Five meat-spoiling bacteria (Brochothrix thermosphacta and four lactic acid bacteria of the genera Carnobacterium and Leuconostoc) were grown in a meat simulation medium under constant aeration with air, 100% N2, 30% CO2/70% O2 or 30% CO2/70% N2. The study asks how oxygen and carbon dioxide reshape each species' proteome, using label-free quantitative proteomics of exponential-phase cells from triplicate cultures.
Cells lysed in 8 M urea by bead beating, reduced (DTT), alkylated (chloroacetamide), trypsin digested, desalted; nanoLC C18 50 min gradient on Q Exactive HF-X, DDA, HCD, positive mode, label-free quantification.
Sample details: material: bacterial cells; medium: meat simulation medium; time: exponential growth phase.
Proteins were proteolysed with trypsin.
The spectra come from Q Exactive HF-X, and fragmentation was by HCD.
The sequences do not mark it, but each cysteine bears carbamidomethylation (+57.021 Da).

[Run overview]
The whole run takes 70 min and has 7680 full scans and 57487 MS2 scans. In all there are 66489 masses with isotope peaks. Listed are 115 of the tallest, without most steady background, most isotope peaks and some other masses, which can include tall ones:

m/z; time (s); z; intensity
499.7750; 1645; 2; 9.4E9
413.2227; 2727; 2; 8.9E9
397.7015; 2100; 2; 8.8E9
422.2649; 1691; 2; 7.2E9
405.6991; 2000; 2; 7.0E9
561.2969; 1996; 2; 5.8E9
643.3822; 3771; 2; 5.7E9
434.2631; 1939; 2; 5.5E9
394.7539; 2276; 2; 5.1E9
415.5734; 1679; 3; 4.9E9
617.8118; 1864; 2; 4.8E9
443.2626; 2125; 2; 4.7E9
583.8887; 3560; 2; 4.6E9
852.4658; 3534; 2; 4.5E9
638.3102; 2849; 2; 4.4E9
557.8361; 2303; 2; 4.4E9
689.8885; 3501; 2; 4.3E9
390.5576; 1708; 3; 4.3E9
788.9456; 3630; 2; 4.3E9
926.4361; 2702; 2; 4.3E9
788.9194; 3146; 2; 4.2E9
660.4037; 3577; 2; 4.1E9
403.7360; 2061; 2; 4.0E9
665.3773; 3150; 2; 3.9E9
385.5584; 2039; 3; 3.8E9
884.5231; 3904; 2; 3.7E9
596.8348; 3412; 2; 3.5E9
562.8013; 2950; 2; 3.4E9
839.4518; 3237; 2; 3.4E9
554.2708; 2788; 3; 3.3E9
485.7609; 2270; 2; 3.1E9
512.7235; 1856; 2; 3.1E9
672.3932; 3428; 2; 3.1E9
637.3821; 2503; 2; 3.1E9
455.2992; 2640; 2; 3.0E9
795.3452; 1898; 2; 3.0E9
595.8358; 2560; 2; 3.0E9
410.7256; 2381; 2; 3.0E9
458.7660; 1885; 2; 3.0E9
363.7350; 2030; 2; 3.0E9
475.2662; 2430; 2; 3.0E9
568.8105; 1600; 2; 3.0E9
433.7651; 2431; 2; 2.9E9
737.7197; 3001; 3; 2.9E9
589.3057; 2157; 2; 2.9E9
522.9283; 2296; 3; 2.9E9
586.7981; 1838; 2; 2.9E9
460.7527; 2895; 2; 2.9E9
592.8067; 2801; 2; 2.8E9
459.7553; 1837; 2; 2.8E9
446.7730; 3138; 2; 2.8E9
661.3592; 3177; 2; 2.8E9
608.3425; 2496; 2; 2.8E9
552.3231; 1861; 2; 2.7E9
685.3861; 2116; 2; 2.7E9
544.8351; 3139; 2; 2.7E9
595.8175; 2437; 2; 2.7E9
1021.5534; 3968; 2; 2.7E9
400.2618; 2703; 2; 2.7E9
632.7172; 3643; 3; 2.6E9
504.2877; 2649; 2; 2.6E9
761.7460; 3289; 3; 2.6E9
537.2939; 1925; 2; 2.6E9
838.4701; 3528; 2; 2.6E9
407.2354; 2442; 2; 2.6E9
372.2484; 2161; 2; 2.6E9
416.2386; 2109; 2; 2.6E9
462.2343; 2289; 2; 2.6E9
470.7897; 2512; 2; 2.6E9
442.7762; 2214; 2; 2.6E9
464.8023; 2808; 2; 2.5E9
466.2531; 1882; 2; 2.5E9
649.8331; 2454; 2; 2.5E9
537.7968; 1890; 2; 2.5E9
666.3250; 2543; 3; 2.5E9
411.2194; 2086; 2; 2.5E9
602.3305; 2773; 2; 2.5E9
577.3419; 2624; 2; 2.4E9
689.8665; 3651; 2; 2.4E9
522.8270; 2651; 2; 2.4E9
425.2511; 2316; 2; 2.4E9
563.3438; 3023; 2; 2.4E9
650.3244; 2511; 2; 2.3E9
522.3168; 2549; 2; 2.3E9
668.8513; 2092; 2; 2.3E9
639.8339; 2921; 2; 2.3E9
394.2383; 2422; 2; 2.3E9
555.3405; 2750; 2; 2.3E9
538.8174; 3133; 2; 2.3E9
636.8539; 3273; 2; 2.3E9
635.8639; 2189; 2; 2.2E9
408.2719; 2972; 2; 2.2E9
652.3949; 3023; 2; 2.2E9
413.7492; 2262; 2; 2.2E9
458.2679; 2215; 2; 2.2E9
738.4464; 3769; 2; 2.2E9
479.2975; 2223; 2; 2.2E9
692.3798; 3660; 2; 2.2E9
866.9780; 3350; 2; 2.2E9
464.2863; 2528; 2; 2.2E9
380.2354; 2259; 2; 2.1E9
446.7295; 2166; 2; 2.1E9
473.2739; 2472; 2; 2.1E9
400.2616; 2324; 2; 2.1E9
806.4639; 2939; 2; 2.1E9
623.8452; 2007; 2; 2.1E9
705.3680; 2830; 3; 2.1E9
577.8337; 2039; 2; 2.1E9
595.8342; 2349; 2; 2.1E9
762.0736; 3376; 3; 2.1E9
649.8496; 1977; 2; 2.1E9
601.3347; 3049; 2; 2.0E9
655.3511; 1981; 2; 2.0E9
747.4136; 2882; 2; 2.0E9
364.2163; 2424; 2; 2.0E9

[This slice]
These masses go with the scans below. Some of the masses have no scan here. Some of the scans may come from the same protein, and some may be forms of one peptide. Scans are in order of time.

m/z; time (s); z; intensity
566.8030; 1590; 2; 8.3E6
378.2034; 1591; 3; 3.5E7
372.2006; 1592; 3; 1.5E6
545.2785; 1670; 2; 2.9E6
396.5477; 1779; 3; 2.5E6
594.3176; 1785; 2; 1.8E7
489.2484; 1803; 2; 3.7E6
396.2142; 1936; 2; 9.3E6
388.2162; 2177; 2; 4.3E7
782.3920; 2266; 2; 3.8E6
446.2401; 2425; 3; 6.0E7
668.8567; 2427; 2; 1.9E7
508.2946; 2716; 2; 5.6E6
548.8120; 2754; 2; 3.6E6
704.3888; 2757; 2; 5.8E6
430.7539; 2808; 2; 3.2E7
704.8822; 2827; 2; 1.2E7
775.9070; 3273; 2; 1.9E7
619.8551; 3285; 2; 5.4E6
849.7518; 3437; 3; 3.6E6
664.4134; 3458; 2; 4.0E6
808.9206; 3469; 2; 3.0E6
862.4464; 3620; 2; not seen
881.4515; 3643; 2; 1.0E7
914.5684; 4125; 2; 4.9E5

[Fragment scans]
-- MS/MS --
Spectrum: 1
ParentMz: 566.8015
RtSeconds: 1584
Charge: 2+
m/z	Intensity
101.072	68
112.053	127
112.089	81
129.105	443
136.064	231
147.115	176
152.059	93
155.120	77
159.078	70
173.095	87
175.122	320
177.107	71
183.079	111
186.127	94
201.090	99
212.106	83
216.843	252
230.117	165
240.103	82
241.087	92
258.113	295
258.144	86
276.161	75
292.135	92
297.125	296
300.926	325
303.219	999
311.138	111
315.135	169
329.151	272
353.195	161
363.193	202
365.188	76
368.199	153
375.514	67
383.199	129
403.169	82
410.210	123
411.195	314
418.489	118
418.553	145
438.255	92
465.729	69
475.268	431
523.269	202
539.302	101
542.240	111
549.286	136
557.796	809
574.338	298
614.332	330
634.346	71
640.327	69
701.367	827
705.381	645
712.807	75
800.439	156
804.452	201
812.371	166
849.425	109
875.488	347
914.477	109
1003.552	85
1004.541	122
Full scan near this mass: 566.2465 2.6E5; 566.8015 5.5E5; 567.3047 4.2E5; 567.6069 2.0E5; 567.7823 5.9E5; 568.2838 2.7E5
Ions assigned:
y1: 175.12
y2: 303.22
y4: 475.27
y5: 574.34
y6: 705.38
y6++: 353.20
y7: 804.45
y8: 875.49
y9: 1004.54
b2: 258.11
b3: 329.15
b2-H2O: 240.10
b2-NH3: 241.09
b3-H2O: 311.14
b4-H2O: 410.21
b4-NH3: 411.20
b5-NH3: 542.24
b6-H2O: 640.33
b8-H2O: 812.37
a1: 101.07
a2: 230.12
precursor-H2O++: 557.80
internal-EA-CO: 173.10
internal-EA-H2O: 183.08
internal-EA: 201.09
internal-MVGD: 403.17
immonium R-NH3: 112.09
Likeliest peptide: QEAVMVGDKR
How sure: high
Runners-up: none close

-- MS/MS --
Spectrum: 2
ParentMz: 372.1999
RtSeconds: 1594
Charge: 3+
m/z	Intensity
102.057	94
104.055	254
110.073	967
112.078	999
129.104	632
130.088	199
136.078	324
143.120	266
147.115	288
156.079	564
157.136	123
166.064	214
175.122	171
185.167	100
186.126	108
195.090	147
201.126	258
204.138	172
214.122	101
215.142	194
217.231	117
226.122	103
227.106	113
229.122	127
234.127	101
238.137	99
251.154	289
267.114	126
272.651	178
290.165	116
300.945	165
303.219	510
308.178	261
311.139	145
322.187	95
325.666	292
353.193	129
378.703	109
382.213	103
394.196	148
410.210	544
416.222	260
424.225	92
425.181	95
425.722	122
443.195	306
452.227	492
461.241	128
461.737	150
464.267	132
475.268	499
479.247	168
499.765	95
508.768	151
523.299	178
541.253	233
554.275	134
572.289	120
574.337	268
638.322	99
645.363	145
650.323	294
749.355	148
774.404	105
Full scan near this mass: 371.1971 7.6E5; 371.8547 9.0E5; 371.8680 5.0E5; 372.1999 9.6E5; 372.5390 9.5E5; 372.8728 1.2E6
Relative to scan 1, the neutral mass is about 18.01 Da lighter. Recurring here: that scan's y1, y2, y4, y5 and y6++. Shifted by that mass: that scan's b3 to 311.14.
Ions assigned:
y1: 175.12
y2: 303.22
y4: 475.27
y4++: 238.14
y5: 574.34
y6++: 353.19
b3: 311.14
b4: 410.21
b5: 541.25
b9-H2O++: 461.74
a4: 382.21
immonium M: 104.06
Likeliest peptide: QE[Dehydrated]AVMVGDKR
How sure: fairly high
Runners-up: none close

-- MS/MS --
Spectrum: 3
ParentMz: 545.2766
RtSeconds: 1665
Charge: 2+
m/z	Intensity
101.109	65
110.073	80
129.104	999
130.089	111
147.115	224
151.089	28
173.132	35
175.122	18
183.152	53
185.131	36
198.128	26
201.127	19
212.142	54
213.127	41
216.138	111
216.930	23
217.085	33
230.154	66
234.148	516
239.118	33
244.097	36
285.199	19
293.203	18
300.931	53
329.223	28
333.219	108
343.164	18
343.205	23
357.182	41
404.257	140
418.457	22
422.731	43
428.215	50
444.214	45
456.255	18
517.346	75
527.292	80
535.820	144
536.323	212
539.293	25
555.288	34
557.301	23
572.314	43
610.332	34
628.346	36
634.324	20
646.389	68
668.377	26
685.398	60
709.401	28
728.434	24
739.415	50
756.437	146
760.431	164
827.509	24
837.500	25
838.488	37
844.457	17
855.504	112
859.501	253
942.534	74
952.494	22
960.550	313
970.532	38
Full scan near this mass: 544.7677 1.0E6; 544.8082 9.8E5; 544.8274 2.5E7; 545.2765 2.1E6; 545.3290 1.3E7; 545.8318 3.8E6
Ions assigned: no assignments
Likeliest peptide: not identified

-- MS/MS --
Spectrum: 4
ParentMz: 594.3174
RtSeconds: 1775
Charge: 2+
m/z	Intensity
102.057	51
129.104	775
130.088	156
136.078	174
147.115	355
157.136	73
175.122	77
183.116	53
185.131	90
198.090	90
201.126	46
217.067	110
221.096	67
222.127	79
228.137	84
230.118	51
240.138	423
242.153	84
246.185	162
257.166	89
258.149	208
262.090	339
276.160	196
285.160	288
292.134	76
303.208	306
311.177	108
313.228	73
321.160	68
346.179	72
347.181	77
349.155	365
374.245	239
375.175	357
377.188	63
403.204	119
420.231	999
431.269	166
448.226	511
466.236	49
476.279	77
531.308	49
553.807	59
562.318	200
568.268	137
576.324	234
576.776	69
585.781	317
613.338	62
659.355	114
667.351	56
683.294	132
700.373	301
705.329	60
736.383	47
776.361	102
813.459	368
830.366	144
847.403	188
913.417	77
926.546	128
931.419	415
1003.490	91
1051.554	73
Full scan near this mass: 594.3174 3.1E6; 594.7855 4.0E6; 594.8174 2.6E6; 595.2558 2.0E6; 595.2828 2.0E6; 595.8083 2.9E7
Ions assigned:
y1: 147.12
y2: 276.16
y4: 476.28
y5: 613.34
y6: 700.37
y7: 813.46
y8: 926.55
b2: 262.09
b3: 375.18
y1-H2O: 129.10
y1-NH3: 130.09
y2-H2O: 258.15
b2-CH4SO: 198.09
b3-CH4SO: 311.18
b8-NH3++: 448.23
a3: 347.18
precursor-CH4SO++: 562.32
immonium E: 102.06
Likeliest peptide: M[Oxidation]NIISHTVEK
How sure: high
Runners-up: none close
Looks chimeric with: EKTFDYEEK [z=2] - y4 568.27, y5 683.29, y6 830.37, y7 931.42

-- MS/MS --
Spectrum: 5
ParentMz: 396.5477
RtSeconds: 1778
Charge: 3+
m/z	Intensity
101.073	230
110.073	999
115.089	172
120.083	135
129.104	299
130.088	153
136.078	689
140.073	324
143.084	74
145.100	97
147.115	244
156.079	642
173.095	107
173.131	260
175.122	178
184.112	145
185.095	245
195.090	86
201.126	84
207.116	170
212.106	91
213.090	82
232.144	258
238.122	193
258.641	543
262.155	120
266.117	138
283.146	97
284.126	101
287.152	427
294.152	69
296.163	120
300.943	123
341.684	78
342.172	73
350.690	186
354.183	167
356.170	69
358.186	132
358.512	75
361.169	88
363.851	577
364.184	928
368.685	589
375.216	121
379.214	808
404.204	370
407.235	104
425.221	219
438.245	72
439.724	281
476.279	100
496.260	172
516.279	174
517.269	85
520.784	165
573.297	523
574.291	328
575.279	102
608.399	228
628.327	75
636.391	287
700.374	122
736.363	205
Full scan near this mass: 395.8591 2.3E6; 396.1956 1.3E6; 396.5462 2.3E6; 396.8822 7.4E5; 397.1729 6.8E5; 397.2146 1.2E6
The same neutral mass as scan 4, in a different charge state and at about the same time. Shared peaks include scan 4's y1, y4 and y6.
Ions assigned:
y1: 147.12
y4: 476.28
y6: 700.37
y6++: 350.69
y7++: 407.24
y1-H2O: 129.10
y1-NH3: 130.09
y6-H2O++: 341.68
y6-NH3++: 342.17
precursor-CH4SO+++: 375.22
immonium H: 110.07
Likeliest peptide: M[Oxidation]NIISHTVEK
How sure: high
Runners-up: none close

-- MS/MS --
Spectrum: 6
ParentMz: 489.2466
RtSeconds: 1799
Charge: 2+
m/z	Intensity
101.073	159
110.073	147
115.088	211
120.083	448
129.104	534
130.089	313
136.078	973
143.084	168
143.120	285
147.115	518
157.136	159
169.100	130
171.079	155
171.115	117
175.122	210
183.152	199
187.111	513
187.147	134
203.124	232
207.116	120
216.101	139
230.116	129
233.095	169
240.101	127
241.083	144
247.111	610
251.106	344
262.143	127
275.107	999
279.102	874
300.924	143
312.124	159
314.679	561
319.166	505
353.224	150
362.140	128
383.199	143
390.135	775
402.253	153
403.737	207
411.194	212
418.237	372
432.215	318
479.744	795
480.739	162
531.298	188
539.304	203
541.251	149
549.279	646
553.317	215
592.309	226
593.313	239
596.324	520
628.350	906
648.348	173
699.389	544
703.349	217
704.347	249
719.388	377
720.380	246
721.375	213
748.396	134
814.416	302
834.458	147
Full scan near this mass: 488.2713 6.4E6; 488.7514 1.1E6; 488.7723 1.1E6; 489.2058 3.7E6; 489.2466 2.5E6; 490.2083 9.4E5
Ions assigned:
y1: 147.12
y2: 262.14
y3: 319.17
y4: 418.24
y5: 549.28
y6: 648.35
y7: 719.39
y1-H2O: 129.10
y1-NH3: 130.09
b2-H2O: 240.10
b2-NH3: 241.08
b3-NH3: 312.12
b4-NH3: 411.19
b5-H2O: 541.25
a1: 101.07
a2: 230.12
precursor-H2O++: 479.74
Likeliest peptide: QEAVMVGDK via the M+1 peak
How sure: fairly high
Runners-up: none close

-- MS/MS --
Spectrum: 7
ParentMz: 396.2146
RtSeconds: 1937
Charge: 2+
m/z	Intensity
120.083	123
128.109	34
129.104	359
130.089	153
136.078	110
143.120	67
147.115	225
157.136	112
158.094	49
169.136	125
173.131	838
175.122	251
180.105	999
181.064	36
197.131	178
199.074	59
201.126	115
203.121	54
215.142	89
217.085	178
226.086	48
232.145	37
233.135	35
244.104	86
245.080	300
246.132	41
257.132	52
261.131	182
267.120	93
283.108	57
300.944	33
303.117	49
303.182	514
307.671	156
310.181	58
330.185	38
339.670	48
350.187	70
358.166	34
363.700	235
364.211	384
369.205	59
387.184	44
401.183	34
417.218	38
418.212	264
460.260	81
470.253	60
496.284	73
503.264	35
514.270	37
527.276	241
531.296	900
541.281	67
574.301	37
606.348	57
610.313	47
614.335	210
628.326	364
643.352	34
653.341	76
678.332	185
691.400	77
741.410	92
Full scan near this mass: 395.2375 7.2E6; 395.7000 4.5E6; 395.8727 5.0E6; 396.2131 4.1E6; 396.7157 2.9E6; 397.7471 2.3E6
Ions assigned:
y1: 175.12
y3: 303.18
y4: 418.21
y5: 531.30
y6: 678.33
y6++: 339.67
b2: 261.13
y1-NH3: 158.09
y4-NH3: 401.18
y5-NH3: 514.27
y6-CH4SO: 614.34
y6-CH4SO++: 307.67
b2-CH4SO: 197.13
a2: 233.14
precursor-CH4SO++: 364.21
Likeliest peptide: LM[Oxidation]LDGAR
How sure: high
Runners-up: none close
Looks chimeric with: SLDEITGTGHR [z=3] - b2 201.13, y3 369.21, y4 470.25, y5 527.28, y6 628.33, y7 741.41

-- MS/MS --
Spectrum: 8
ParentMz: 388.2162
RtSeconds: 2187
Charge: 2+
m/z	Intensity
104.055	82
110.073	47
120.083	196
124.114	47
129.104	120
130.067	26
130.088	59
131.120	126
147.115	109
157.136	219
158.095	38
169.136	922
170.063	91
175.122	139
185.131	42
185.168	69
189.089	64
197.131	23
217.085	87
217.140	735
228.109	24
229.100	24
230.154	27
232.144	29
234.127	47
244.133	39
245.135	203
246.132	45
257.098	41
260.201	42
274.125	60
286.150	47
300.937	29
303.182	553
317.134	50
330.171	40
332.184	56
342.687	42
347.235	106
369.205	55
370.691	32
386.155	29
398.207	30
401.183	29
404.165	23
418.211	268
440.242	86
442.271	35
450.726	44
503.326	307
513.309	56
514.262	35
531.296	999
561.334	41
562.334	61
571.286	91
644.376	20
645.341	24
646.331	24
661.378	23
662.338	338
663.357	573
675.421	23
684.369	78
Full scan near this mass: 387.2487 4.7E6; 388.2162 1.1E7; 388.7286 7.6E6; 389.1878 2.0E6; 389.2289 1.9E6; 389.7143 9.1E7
Compared with scan 7, this peptide measures about 16.00 Da lighter. Shared peaks include scan 7's y1, y3, y4 and y5. Shifted by that mass: that scan's b2 to 245.14, y6 to 662.34.
Ions assigned:
y1: 175.12
y3: 303.18
y4: 418.21
y5: 531.30
y6: 662.34
b2: 245.14
y1-NH3: 158.10
y4-NH3: 401.18
a2: 217.14
immonium M: 104.06
Likeliest peptide: LMLDGAR
How sure: high
Runners-up: none close

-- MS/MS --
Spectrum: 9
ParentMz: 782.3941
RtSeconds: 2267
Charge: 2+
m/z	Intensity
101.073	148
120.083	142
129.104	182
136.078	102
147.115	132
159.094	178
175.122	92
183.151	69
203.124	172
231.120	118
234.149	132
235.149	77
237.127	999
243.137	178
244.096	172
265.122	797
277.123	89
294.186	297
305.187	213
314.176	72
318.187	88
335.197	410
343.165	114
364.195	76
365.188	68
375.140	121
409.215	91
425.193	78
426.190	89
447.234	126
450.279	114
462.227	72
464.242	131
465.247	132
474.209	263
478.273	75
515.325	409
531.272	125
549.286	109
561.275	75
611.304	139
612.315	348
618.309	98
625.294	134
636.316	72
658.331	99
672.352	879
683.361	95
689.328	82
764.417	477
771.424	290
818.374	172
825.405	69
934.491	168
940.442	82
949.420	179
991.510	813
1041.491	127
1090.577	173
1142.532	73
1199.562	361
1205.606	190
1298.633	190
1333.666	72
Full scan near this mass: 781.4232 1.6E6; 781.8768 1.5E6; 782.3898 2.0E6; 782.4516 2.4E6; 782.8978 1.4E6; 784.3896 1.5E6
Ions assigned:
y1: 175.12
y6: 672.35
y7: 771.42
y8: 934.49
y9: 991.51
y10: 1090.58
y11: 1205.61
y12: 1333.67
b2: 231.12
b4: 474.21
y12-H2O++: 658.33
b11-H2O: 1199.56
a2: 203.12
internal-QDV: 343.17
internal-MQD: 375.14
immonium Q: 101.07
immonium Y: 136.08
Likeliest peptide: VMQDVGYVPNNTAR
How sure: high
Runners-up: none close
Looks chimeric with: TYVGTTDTVYEADK [z=2] - y1 147.12, b2 265.12, b3 364.20, y4 462.23, y5 625.29, y8 940.44, y9 1041.49, y10 1142.53, y12 1298.63

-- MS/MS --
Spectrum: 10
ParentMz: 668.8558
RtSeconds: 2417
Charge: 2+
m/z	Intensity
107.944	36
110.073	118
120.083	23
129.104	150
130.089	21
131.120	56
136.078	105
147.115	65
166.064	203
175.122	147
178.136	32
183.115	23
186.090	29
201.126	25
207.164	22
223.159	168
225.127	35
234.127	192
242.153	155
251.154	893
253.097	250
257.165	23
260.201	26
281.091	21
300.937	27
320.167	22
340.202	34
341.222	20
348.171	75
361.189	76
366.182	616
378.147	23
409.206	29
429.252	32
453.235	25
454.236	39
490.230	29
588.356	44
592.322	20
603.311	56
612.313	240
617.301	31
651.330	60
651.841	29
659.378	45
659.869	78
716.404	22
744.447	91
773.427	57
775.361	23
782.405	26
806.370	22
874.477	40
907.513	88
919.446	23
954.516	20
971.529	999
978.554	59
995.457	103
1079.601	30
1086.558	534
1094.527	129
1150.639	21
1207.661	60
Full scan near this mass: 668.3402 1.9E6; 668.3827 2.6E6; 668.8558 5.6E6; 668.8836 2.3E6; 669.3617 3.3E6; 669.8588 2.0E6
Ions assigned:
y1: 175.12
y3: 361.19
y4: 490.23
y6: 716.40
y7: 773.43
y8: 874.48
y9: 971.53
y10: 1086.56
y11++: 612.31
b2: 251.15
b3: 366.18
b3-H2O: 348.17
a2: 223.16
internal-HD: 253.10
immonium H: 110.07
Likeliest peptide: LHDPTGIIEGER
How sure: high
Runners-up: none close
Looks chimeric with: KGATAYGVASALAR [z=2] - b3 257.17, b5 429.25, y6 588.36, b6 592.32, y8 744.45, y9 907.51, y10 978.55, y11 1079.60, y12 1150.64, y13 1207.66

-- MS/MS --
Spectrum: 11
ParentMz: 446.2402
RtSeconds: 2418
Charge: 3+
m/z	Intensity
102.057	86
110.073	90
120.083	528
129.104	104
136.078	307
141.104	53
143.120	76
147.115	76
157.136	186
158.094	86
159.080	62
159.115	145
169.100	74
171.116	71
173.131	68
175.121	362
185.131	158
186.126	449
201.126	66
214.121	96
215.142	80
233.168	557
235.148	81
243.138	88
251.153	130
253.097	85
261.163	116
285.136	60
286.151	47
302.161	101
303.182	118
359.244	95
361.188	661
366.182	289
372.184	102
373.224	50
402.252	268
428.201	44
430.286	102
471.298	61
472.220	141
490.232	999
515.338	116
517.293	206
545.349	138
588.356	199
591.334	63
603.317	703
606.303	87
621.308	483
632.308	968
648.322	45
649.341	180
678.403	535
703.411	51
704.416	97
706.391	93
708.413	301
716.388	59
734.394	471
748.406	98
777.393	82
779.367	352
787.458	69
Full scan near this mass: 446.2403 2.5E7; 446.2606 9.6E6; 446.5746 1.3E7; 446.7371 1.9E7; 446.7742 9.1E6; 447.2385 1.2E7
Same neutral mass as scan 10, in a different charge state and at about the same time. Recurring here: that scan's b2, b3, y1, y3 and y4.
Ions assigned:
y1: 175.12
y3: 361.19
y4: 490.23
y5: 603.32
y5++: 302.16
b2: 251.15
b3: 366.18
b6: 621.31
b7: 734.39
y1-NH3: 158.09
y2-H2O: 286.15
y4-H2O: 472.22
b7-H2O: 716.39
immonium E: 102.06
immonium H: 110.07
Likeliest peptide: LHDPTGIIEGER
How sure: high
Runners-up: none close
Looks chimeric with: KGATAYGVASALAR [z=3] - b2 186.13, y3 359.24, y4 430.29, y6 588.36, b7 649.34, b8 748.41

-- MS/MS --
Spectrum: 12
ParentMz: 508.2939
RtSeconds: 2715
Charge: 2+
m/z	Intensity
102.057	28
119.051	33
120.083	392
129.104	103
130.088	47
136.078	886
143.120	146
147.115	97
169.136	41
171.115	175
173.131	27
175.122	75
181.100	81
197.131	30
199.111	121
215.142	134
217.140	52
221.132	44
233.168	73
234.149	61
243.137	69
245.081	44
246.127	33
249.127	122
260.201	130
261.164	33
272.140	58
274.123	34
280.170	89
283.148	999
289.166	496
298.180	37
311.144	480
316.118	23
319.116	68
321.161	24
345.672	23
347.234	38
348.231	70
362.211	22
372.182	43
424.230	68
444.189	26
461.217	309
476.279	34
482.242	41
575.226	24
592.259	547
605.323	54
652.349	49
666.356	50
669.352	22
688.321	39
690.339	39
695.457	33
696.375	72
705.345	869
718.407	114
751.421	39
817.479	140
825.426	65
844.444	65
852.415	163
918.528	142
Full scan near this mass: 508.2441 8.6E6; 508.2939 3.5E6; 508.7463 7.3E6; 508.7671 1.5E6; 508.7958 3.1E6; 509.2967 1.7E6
Ions assigned:
y1: 147.12
y2: 234.15
y3: 347.23
y4: 476.28
y5: 605.32
y6: 718.41
y7: 817.48
y8: 918.53
b2: 199.11
b3: 298.18
b6: 669.35
y1-H2O: 129.10
y1-NH3: 130.09
b2-H2O: 181.10
b3-H2O: 280.17
a2: 171.12
immonium E: 102.06
Likeliest peptide: PTVLEEISK
How sure: fairly high
Runners-up: none close

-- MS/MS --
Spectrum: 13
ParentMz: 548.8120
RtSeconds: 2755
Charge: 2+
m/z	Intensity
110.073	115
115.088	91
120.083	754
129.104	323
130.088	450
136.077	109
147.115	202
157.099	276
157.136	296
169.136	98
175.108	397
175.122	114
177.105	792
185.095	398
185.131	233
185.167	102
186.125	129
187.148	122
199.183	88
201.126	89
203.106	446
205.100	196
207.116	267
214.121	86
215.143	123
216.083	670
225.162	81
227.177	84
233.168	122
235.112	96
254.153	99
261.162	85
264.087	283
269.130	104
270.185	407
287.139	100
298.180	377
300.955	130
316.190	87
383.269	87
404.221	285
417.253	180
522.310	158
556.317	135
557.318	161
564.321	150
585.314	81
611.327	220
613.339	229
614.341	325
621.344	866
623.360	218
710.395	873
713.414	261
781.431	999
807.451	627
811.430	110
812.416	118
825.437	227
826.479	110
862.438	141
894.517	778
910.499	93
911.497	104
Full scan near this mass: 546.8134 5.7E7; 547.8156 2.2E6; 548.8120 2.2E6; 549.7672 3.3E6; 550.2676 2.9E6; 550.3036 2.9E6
Ions assigned:
y1: 175.12
y4: 522.31
y5: 623.36
y6: 710.40
y7: 781.43
y8: 894.52
b2: 203.11
b3: 316.19
b2-H2O: 185.10
b3-H2O: 298.18
a2: 175.11
immonium F: 120.08
Likeliest peptide: TTLASTFISR
How sure: high
Runners-up: none close
Looks chimeric with: GVLLVGPPGTGK [z=2] - y1 147.12, b2 157.10, b3 270.19, b4 383.27, y6 556.32, y7 613.34

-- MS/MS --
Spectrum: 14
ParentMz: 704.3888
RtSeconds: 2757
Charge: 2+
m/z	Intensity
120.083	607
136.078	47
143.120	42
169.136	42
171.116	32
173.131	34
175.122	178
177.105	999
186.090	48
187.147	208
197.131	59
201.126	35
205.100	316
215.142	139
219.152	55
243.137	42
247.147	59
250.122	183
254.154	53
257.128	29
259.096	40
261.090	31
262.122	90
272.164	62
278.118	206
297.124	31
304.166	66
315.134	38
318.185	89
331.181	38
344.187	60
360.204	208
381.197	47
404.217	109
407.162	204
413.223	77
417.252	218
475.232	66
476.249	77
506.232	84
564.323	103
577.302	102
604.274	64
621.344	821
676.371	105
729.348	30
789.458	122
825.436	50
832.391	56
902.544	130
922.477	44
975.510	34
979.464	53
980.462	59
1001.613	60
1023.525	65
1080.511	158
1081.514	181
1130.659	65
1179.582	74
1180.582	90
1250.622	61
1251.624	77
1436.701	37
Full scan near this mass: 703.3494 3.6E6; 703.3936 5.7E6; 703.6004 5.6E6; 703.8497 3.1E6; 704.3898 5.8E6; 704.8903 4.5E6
Ions assigned:
y3: 318.19
y5: 476.25
y6: 577.30
y7: 676.37
y8: 789.46
y9: 902.54
y10: 1001.61
y11: 1130.66
b2: 278.12
b3: 407.16
b4: 506.23
b2-NH3: 261.09
a2: 250.12
immonium Y: 136.08
Likeliest peptide: NYEVIIVTGTNGK
How sure: high
Runners-up: none close

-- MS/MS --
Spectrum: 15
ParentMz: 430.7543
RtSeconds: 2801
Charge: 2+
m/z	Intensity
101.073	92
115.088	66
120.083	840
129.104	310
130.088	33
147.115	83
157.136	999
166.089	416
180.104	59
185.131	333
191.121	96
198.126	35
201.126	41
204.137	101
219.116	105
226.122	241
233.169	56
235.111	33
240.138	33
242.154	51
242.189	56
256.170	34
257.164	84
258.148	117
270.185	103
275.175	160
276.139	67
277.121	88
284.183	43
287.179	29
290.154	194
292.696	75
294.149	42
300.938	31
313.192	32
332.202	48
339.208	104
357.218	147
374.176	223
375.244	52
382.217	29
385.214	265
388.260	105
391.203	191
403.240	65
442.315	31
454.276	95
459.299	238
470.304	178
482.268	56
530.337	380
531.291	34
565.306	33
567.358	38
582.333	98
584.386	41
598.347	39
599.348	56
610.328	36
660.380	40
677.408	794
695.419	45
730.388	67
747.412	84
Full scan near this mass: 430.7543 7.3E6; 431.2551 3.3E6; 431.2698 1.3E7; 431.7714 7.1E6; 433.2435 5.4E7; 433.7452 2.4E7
Ions assigned:
y1: 166.09
y2: 294.15
y3: 391.20
y6: 747.41
b2: 242.19
b3: 357.22
b4: 470.30
b5: 567.36
b5++: 284.18
b6: 695.42
y2-H2O: 276.14
y2-NH3: 277.12
y3-NH3: 374.18
y6-NH3: 730.39
b3-H2O: 339.21
b5-H2O++: 275.18
b6-H2O: 677.41
immonium Q: 101.07
immonium F: 120.08
Likeliest peptide: IKDLPQF
How sure: high
Runners-up: none close
Looks chimeric with: ALFAALQK [z=2] - y1 147.12, b2 185.13, b3 332.20, y3 388.26, b4 403.24, y4 459.30, y5 530.34

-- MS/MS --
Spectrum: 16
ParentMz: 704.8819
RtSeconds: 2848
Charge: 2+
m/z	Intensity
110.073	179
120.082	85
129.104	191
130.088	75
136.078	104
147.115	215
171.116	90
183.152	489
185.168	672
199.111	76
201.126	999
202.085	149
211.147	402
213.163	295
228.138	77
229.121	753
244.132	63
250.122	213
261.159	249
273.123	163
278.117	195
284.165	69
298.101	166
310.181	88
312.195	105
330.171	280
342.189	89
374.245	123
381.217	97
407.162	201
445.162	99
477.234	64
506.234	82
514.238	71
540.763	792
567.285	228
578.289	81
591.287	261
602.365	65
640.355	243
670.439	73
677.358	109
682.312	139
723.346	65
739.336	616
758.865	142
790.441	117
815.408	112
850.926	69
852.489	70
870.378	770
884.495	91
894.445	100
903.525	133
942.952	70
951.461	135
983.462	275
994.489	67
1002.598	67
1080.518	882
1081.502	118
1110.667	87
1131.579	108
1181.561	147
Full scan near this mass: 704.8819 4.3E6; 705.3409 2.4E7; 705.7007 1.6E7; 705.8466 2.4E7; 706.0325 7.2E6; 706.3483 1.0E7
Against scan 14, the neutral mass is about 0.99 Da heavier. Recurring here: scan 14's b2, b3 and b4. Moved by the same mass: that scan's y5 to 477.23, y6 to 578.29, y7 to 677.36, y8 to 790.44, y9 to 903.53.
Ions assigned:
y1: 147.12
y5: 477.23
y6: 578.29
y7: 677.36
y8: 790.44
y9: 903.53
y10: 1002.60
b2: 278.12
b3: 407.16
b4: 506.23
y1-H2O: 129.10
y1-NH3: 130.09
a2: 250.12
immonium Y: 136.08
Likeliest peptide: NYEVIIVTGTN[Deamidated]GK
How sure: medium
Runners-up: none close

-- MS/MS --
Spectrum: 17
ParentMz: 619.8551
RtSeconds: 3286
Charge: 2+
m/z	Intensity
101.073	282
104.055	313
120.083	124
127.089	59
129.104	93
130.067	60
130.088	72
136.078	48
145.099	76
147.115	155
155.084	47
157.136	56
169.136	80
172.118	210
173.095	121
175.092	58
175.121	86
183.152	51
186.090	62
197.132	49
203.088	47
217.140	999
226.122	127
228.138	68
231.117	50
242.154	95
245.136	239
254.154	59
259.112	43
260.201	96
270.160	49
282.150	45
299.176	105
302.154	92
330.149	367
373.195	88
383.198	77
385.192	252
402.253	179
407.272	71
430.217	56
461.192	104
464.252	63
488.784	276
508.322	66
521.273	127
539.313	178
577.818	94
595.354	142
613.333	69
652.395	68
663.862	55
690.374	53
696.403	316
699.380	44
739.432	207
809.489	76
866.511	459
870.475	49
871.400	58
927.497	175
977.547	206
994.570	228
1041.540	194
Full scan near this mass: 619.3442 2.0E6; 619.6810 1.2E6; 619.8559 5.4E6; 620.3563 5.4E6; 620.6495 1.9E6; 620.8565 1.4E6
Ions assigned:
y1: 147.12
y2: 260.20
y3: 407.27
y4: 508.32
y5: 595.35
y6: 696.40
y7: 809.49
y8: 866.51
y9: 994.57
b2: 245.14
b3: 373.20
b4: 430.22
y1-H2O: 129.10
y1-NH3: 130.09
y9-NH3: 977.55
y9-H2O++: 488.78
a2: 217.14
internal-QG: 186.09
internal-LQ: 242.15
internal-LQG: 299.18
immonium Q: 101.07
immonium M: 104.06
immonium F: 120.08
Likeliest peptide: MLQGITSTFLK
How sure: high
Runners-up: none close

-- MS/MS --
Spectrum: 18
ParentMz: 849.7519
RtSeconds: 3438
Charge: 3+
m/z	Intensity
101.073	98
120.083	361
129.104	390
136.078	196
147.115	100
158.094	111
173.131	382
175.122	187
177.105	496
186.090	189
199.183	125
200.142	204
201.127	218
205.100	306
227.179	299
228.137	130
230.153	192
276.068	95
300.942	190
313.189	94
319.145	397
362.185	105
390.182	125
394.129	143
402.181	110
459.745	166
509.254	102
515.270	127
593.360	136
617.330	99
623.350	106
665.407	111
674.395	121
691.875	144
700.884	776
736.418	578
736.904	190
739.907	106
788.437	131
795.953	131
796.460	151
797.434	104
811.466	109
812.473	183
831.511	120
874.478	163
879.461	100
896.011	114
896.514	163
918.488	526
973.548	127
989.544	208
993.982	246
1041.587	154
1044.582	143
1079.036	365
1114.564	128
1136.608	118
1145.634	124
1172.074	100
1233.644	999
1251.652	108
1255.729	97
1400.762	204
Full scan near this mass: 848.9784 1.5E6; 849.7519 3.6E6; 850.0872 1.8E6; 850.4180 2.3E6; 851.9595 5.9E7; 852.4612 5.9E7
Ions assigned:
y1: 175.12
y7: 918.49
y7++: 459.75
y10: 1233.64
y10++: 617.33
y16++: 993.98
y18++: 1079.04
y19++: 1114.56
b2: 205.10
b3: 319.15
b4: 390.18
y1-NH3: 158.09
a2: 177.11
a4: 362.19
internal-DDY: 394.13
immonium Q: 101.07
immonium F: 120.08
immonium Y: 136.08
Likeliest peptide: GFNAGIDDYMTKPFAPEELQFR via the M+1 peak
How sure: fairly high
Runners-up: none close

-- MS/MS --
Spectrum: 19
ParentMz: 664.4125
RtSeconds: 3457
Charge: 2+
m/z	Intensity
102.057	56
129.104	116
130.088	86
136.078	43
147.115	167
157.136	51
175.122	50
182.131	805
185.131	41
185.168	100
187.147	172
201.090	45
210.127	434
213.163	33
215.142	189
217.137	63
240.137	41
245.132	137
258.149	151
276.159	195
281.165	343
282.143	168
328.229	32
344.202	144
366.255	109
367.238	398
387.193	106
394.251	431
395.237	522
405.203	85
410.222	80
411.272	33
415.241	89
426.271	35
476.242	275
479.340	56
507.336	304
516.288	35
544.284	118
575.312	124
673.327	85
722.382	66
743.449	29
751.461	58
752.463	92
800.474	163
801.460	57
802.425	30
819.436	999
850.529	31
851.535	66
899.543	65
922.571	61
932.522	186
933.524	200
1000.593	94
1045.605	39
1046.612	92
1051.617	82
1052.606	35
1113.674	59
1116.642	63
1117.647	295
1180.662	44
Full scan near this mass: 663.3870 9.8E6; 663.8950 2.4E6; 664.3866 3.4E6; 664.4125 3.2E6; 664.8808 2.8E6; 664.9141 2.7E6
Ions assigned:
y1: 175.12
y6: 743.45
y7: 800.47
y8: 899.54
y9: 1000.59
y10: 1113.67
b2: 215.14
b3: 328.23
a2: 187.15
Likeliest peptide: TLLTVGQLVIDR
How sure: fairly high
Runners-up: none close

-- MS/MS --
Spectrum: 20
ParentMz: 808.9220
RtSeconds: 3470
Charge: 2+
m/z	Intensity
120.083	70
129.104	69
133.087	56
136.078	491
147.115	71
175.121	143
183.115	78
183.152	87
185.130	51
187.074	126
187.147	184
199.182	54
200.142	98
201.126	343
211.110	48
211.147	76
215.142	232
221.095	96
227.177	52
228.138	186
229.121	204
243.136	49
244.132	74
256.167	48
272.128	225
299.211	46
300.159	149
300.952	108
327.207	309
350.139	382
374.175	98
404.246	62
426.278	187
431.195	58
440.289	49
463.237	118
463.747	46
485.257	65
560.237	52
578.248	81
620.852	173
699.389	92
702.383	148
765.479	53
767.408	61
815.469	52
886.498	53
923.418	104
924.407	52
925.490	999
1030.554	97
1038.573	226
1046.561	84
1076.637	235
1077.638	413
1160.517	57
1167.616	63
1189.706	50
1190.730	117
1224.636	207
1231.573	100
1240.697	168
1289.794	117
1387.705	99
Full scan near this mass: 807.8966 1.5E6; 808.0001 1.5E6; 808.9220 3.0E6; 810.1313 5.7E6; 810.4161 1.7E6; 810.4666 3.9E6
Ions assigned:
y1: 175.12
y3: 485.26
y5: 699.39
y7: 925.49
y8: 1038.57
y9: 1167.62
y10: 1224.64
y11: 1387.71
b2: 229.12
b5: 578.25
b2-H2O: 211.11
b3-H2O: 374.18
b4-H2O: 431.20
b5-H2O: 560.24
a2: 201.13
internal-GEL: 300.16
internal-YGE: 350.14
immonium F: 120.08
immonium Y: 136.08
Likeliest peptide: EVYGELPETLFYR via the M+1 peak
How sure: high
Runners-up: none close

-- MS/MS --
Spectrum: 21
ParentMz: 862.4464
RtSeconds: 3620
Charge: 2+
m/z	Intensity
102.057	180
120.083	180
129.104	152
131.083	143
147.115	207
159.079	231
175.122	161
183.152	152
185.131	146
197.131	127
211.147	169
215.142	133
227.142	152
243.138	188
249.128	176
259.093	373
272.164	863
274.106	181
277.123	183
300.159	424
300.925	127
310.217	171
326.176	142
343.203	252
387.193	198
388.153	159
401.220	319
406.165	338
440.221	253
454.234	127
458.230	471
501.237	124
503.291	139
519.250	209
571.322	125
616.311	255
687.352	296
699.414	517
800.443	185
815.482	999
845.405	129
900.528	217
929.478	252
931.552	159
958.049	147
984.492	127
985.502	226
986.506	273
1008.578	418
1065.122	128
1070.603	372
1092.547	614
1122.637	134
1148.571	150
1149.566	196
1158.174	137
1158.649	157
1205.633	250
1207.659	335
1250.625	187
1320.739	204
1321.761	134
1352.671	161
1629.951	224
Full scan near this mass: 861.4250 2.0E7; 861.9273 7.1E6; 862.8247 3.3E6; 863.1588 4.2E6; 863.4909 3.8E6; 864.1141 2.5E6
Ions assigned:
y1: 175.12
y3: 401.22
y5: 616.31
y6: 687.35
y7: 800.44
y8: 929.48
y9: 1092.55
y10: 1205.63
b2: 277.12
b3: 406.17
b4: 519.25
b3-H2O: 388.15
b4-H2O: 501.24
a1: 102.06
a2: 249.13
internal-LAS: 272.16
internal-FELI: 503.29
immonium F: 120.08
Likeliest peptide: EFELIYELASQPER
How sure: high
Runners-up: none close

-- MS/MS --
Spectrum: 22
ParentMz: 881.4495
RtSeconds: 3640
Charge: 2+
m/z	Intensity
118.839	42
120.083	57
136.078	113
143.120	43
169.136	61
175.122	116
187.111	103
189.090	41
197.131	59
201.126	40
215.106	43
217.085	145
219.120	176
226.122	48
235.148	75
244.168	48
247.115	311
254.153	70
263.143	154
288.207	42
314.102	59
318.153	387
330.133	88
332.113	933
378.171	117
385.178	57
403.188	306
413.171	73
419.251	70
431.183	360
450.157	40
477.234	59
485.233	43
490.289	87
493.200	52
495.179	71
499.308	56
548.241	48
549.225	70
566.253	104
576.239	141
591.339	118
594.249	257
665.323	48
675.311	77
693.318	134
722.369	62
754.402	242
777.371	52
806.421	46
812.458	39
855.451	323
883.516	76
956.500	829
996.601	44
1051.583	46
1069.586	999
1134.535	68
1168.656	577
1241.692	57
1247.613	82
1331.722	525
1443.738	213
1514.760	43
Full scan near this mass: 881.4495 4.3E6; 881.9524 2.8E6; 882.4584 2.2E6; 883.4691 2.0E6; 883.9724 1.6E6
Ions assigned:
y1: 175.12
y2: 288.21
y3: 419.25
y4: 490.29
y5: 591.34
y6: 754.40
y7: 855.45
y8: 956.50
y9: 1069.59
y10: 1168.66
y11: 1331.72
b2: 217.09
b3: 332.11
b4: 431.18
b5: 594.25
b6: 693.32
y9-H2O: 1051.58
b3-H2O: 314.10
b4-H2O: 413.17
b5-H2O: 576.24
b6-H2O: 675.31
a2: 189.09
a4: 403.19
a5: 566.25
a6: 665.32
internal-DV-CO: 187.11
internal-DV: 215.11
internal-VY-CO: 235.15
internal-VY: 263.14
internal-DDV: 330.13
internal-DVY: 378.17
internal-DDVY: 493.20
immonium Y: 136.08
Likeliest peptide: TDDVYVLTTYTAMLR
How sure: high
Runners-up: none close

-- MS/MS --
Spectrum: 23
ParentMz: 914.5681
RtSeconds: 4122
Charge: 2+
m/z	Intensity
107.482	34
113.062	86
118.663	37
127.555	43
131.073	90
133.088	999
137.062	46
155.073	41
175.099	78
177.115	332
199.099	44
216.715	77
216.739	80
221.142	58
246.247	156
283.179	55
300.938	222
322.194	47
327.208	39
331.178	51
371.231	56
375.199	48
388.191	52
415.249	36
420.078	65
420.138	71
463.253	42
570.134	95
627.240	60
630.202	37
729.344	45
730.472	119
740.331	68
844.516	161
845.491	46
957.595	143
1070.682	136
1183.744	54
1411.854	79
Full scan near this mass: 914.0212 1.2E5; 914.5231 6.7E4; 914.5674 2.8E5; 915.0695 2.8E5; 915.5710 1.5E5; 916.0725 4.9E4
Ions assigned: no assignments
Likeliest peptide: no confident match

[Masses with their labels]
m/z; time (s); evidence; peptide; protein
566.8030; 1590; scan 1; QEAVMVGDKR; murT
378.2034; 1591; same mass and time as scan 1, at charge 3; QEAVMVGDKR; murT
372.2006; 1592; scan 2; QE[Dehydrated]AVMVGDKR; murT
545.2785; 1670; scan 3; unknown; -
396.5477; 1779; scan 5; M[Oxidation]NIISHTVEK; Pullulanase (A0A2X0QCU2)
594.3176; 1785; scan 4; M[Oxidation]NIISHTVEK; Pullulanase (A0A2X0QCU2)
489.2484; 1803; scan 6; QEAVMVGDK via the M+1 peak; murT
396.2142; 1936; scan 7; LM[Oxidation]LDGAR; murT
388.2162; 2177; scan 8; LMLDGAR; murT
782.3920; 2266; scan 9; VMQDVGYVPNNTAR; LacI family transcriptional regulator (A0A1D2KH80)
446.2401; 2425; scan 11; LHDPTGIIEGER; Pullulanase (A0A2X0QCU2)
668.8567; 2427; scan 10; LHDPTGIIEGER; Pullulanase (A0A2X0QCU2)
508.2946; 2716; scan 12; PTVLEEISK; murT
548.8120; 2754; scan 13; TTLASTFISR; LacI family transcriptional regulator (A0A1D2KH80)
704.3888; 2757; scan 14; NYEVIIVTGTNGK; murT
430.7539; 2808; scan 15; IKDLPQF; Pullulanase (A0A2X0QCU2)
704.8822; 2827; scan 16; NYEVIIVTGTN[Deamidated]GK (uncertain); murT, if the peptide is right
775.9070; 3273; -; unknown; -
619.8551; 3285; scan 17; MLQGITSTFLK; murT
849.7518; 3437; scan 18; GFNAGIDDYMTKPFAPEELQFR via the M+1 peak; Heme response regulator HssR (A0A1D2K8M2)
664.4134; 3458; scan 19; TLLTVGQLVIDR; Heme response regulator HssR (A0A1D2K8M2)
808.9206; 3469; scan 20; EVYGELPETLFYR via the M+1 peak; LacI family transcriptional regulator (A0A1D2KH80)
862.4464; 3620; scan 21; EFELIYELASQPER; Heme response regulator HssR (A0A1D2K8M2)
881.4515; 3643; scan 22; TDDVYVLTTYTAMLR; murT
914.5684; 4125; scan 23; unknown; -

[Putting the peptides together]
- Scans 1, 2, 6, 7, 8, 12, 14, 17 and 22: 7 peptides of Lipid II isoglutaminyl synthase (glutamine-hydrolyzing) subunit MurT (murT, A0A1D2LSK5). These scans cover residues 39-60, 87-97, 152-158, 307-316 and 419-433 of its 448 residues. Scan 16 may belong here too.
- Scans 4, 5, 10, 11 and 15: 3 peptides of Pullulanase (BTBSAS_10323, A0A2X0QCU2). These scans cover residues 1-22 and 92-98 of its 98 residues.
- Scans 9, 13 and 20: 3 peptides of LacI family transcriptional regulator (BTBSAS_80015, A0A1D2KH80). These scans cover residues 38-51, 199-211 and 301-310 of its 310 residues.
- Scans 18, 19 and 21: 3 peptides of Heme response regulator HssR (CNY62_08885, A0A1D2K8M2). These scans cover residues 90-111, 125-136 and 154-167 of its 223 residues.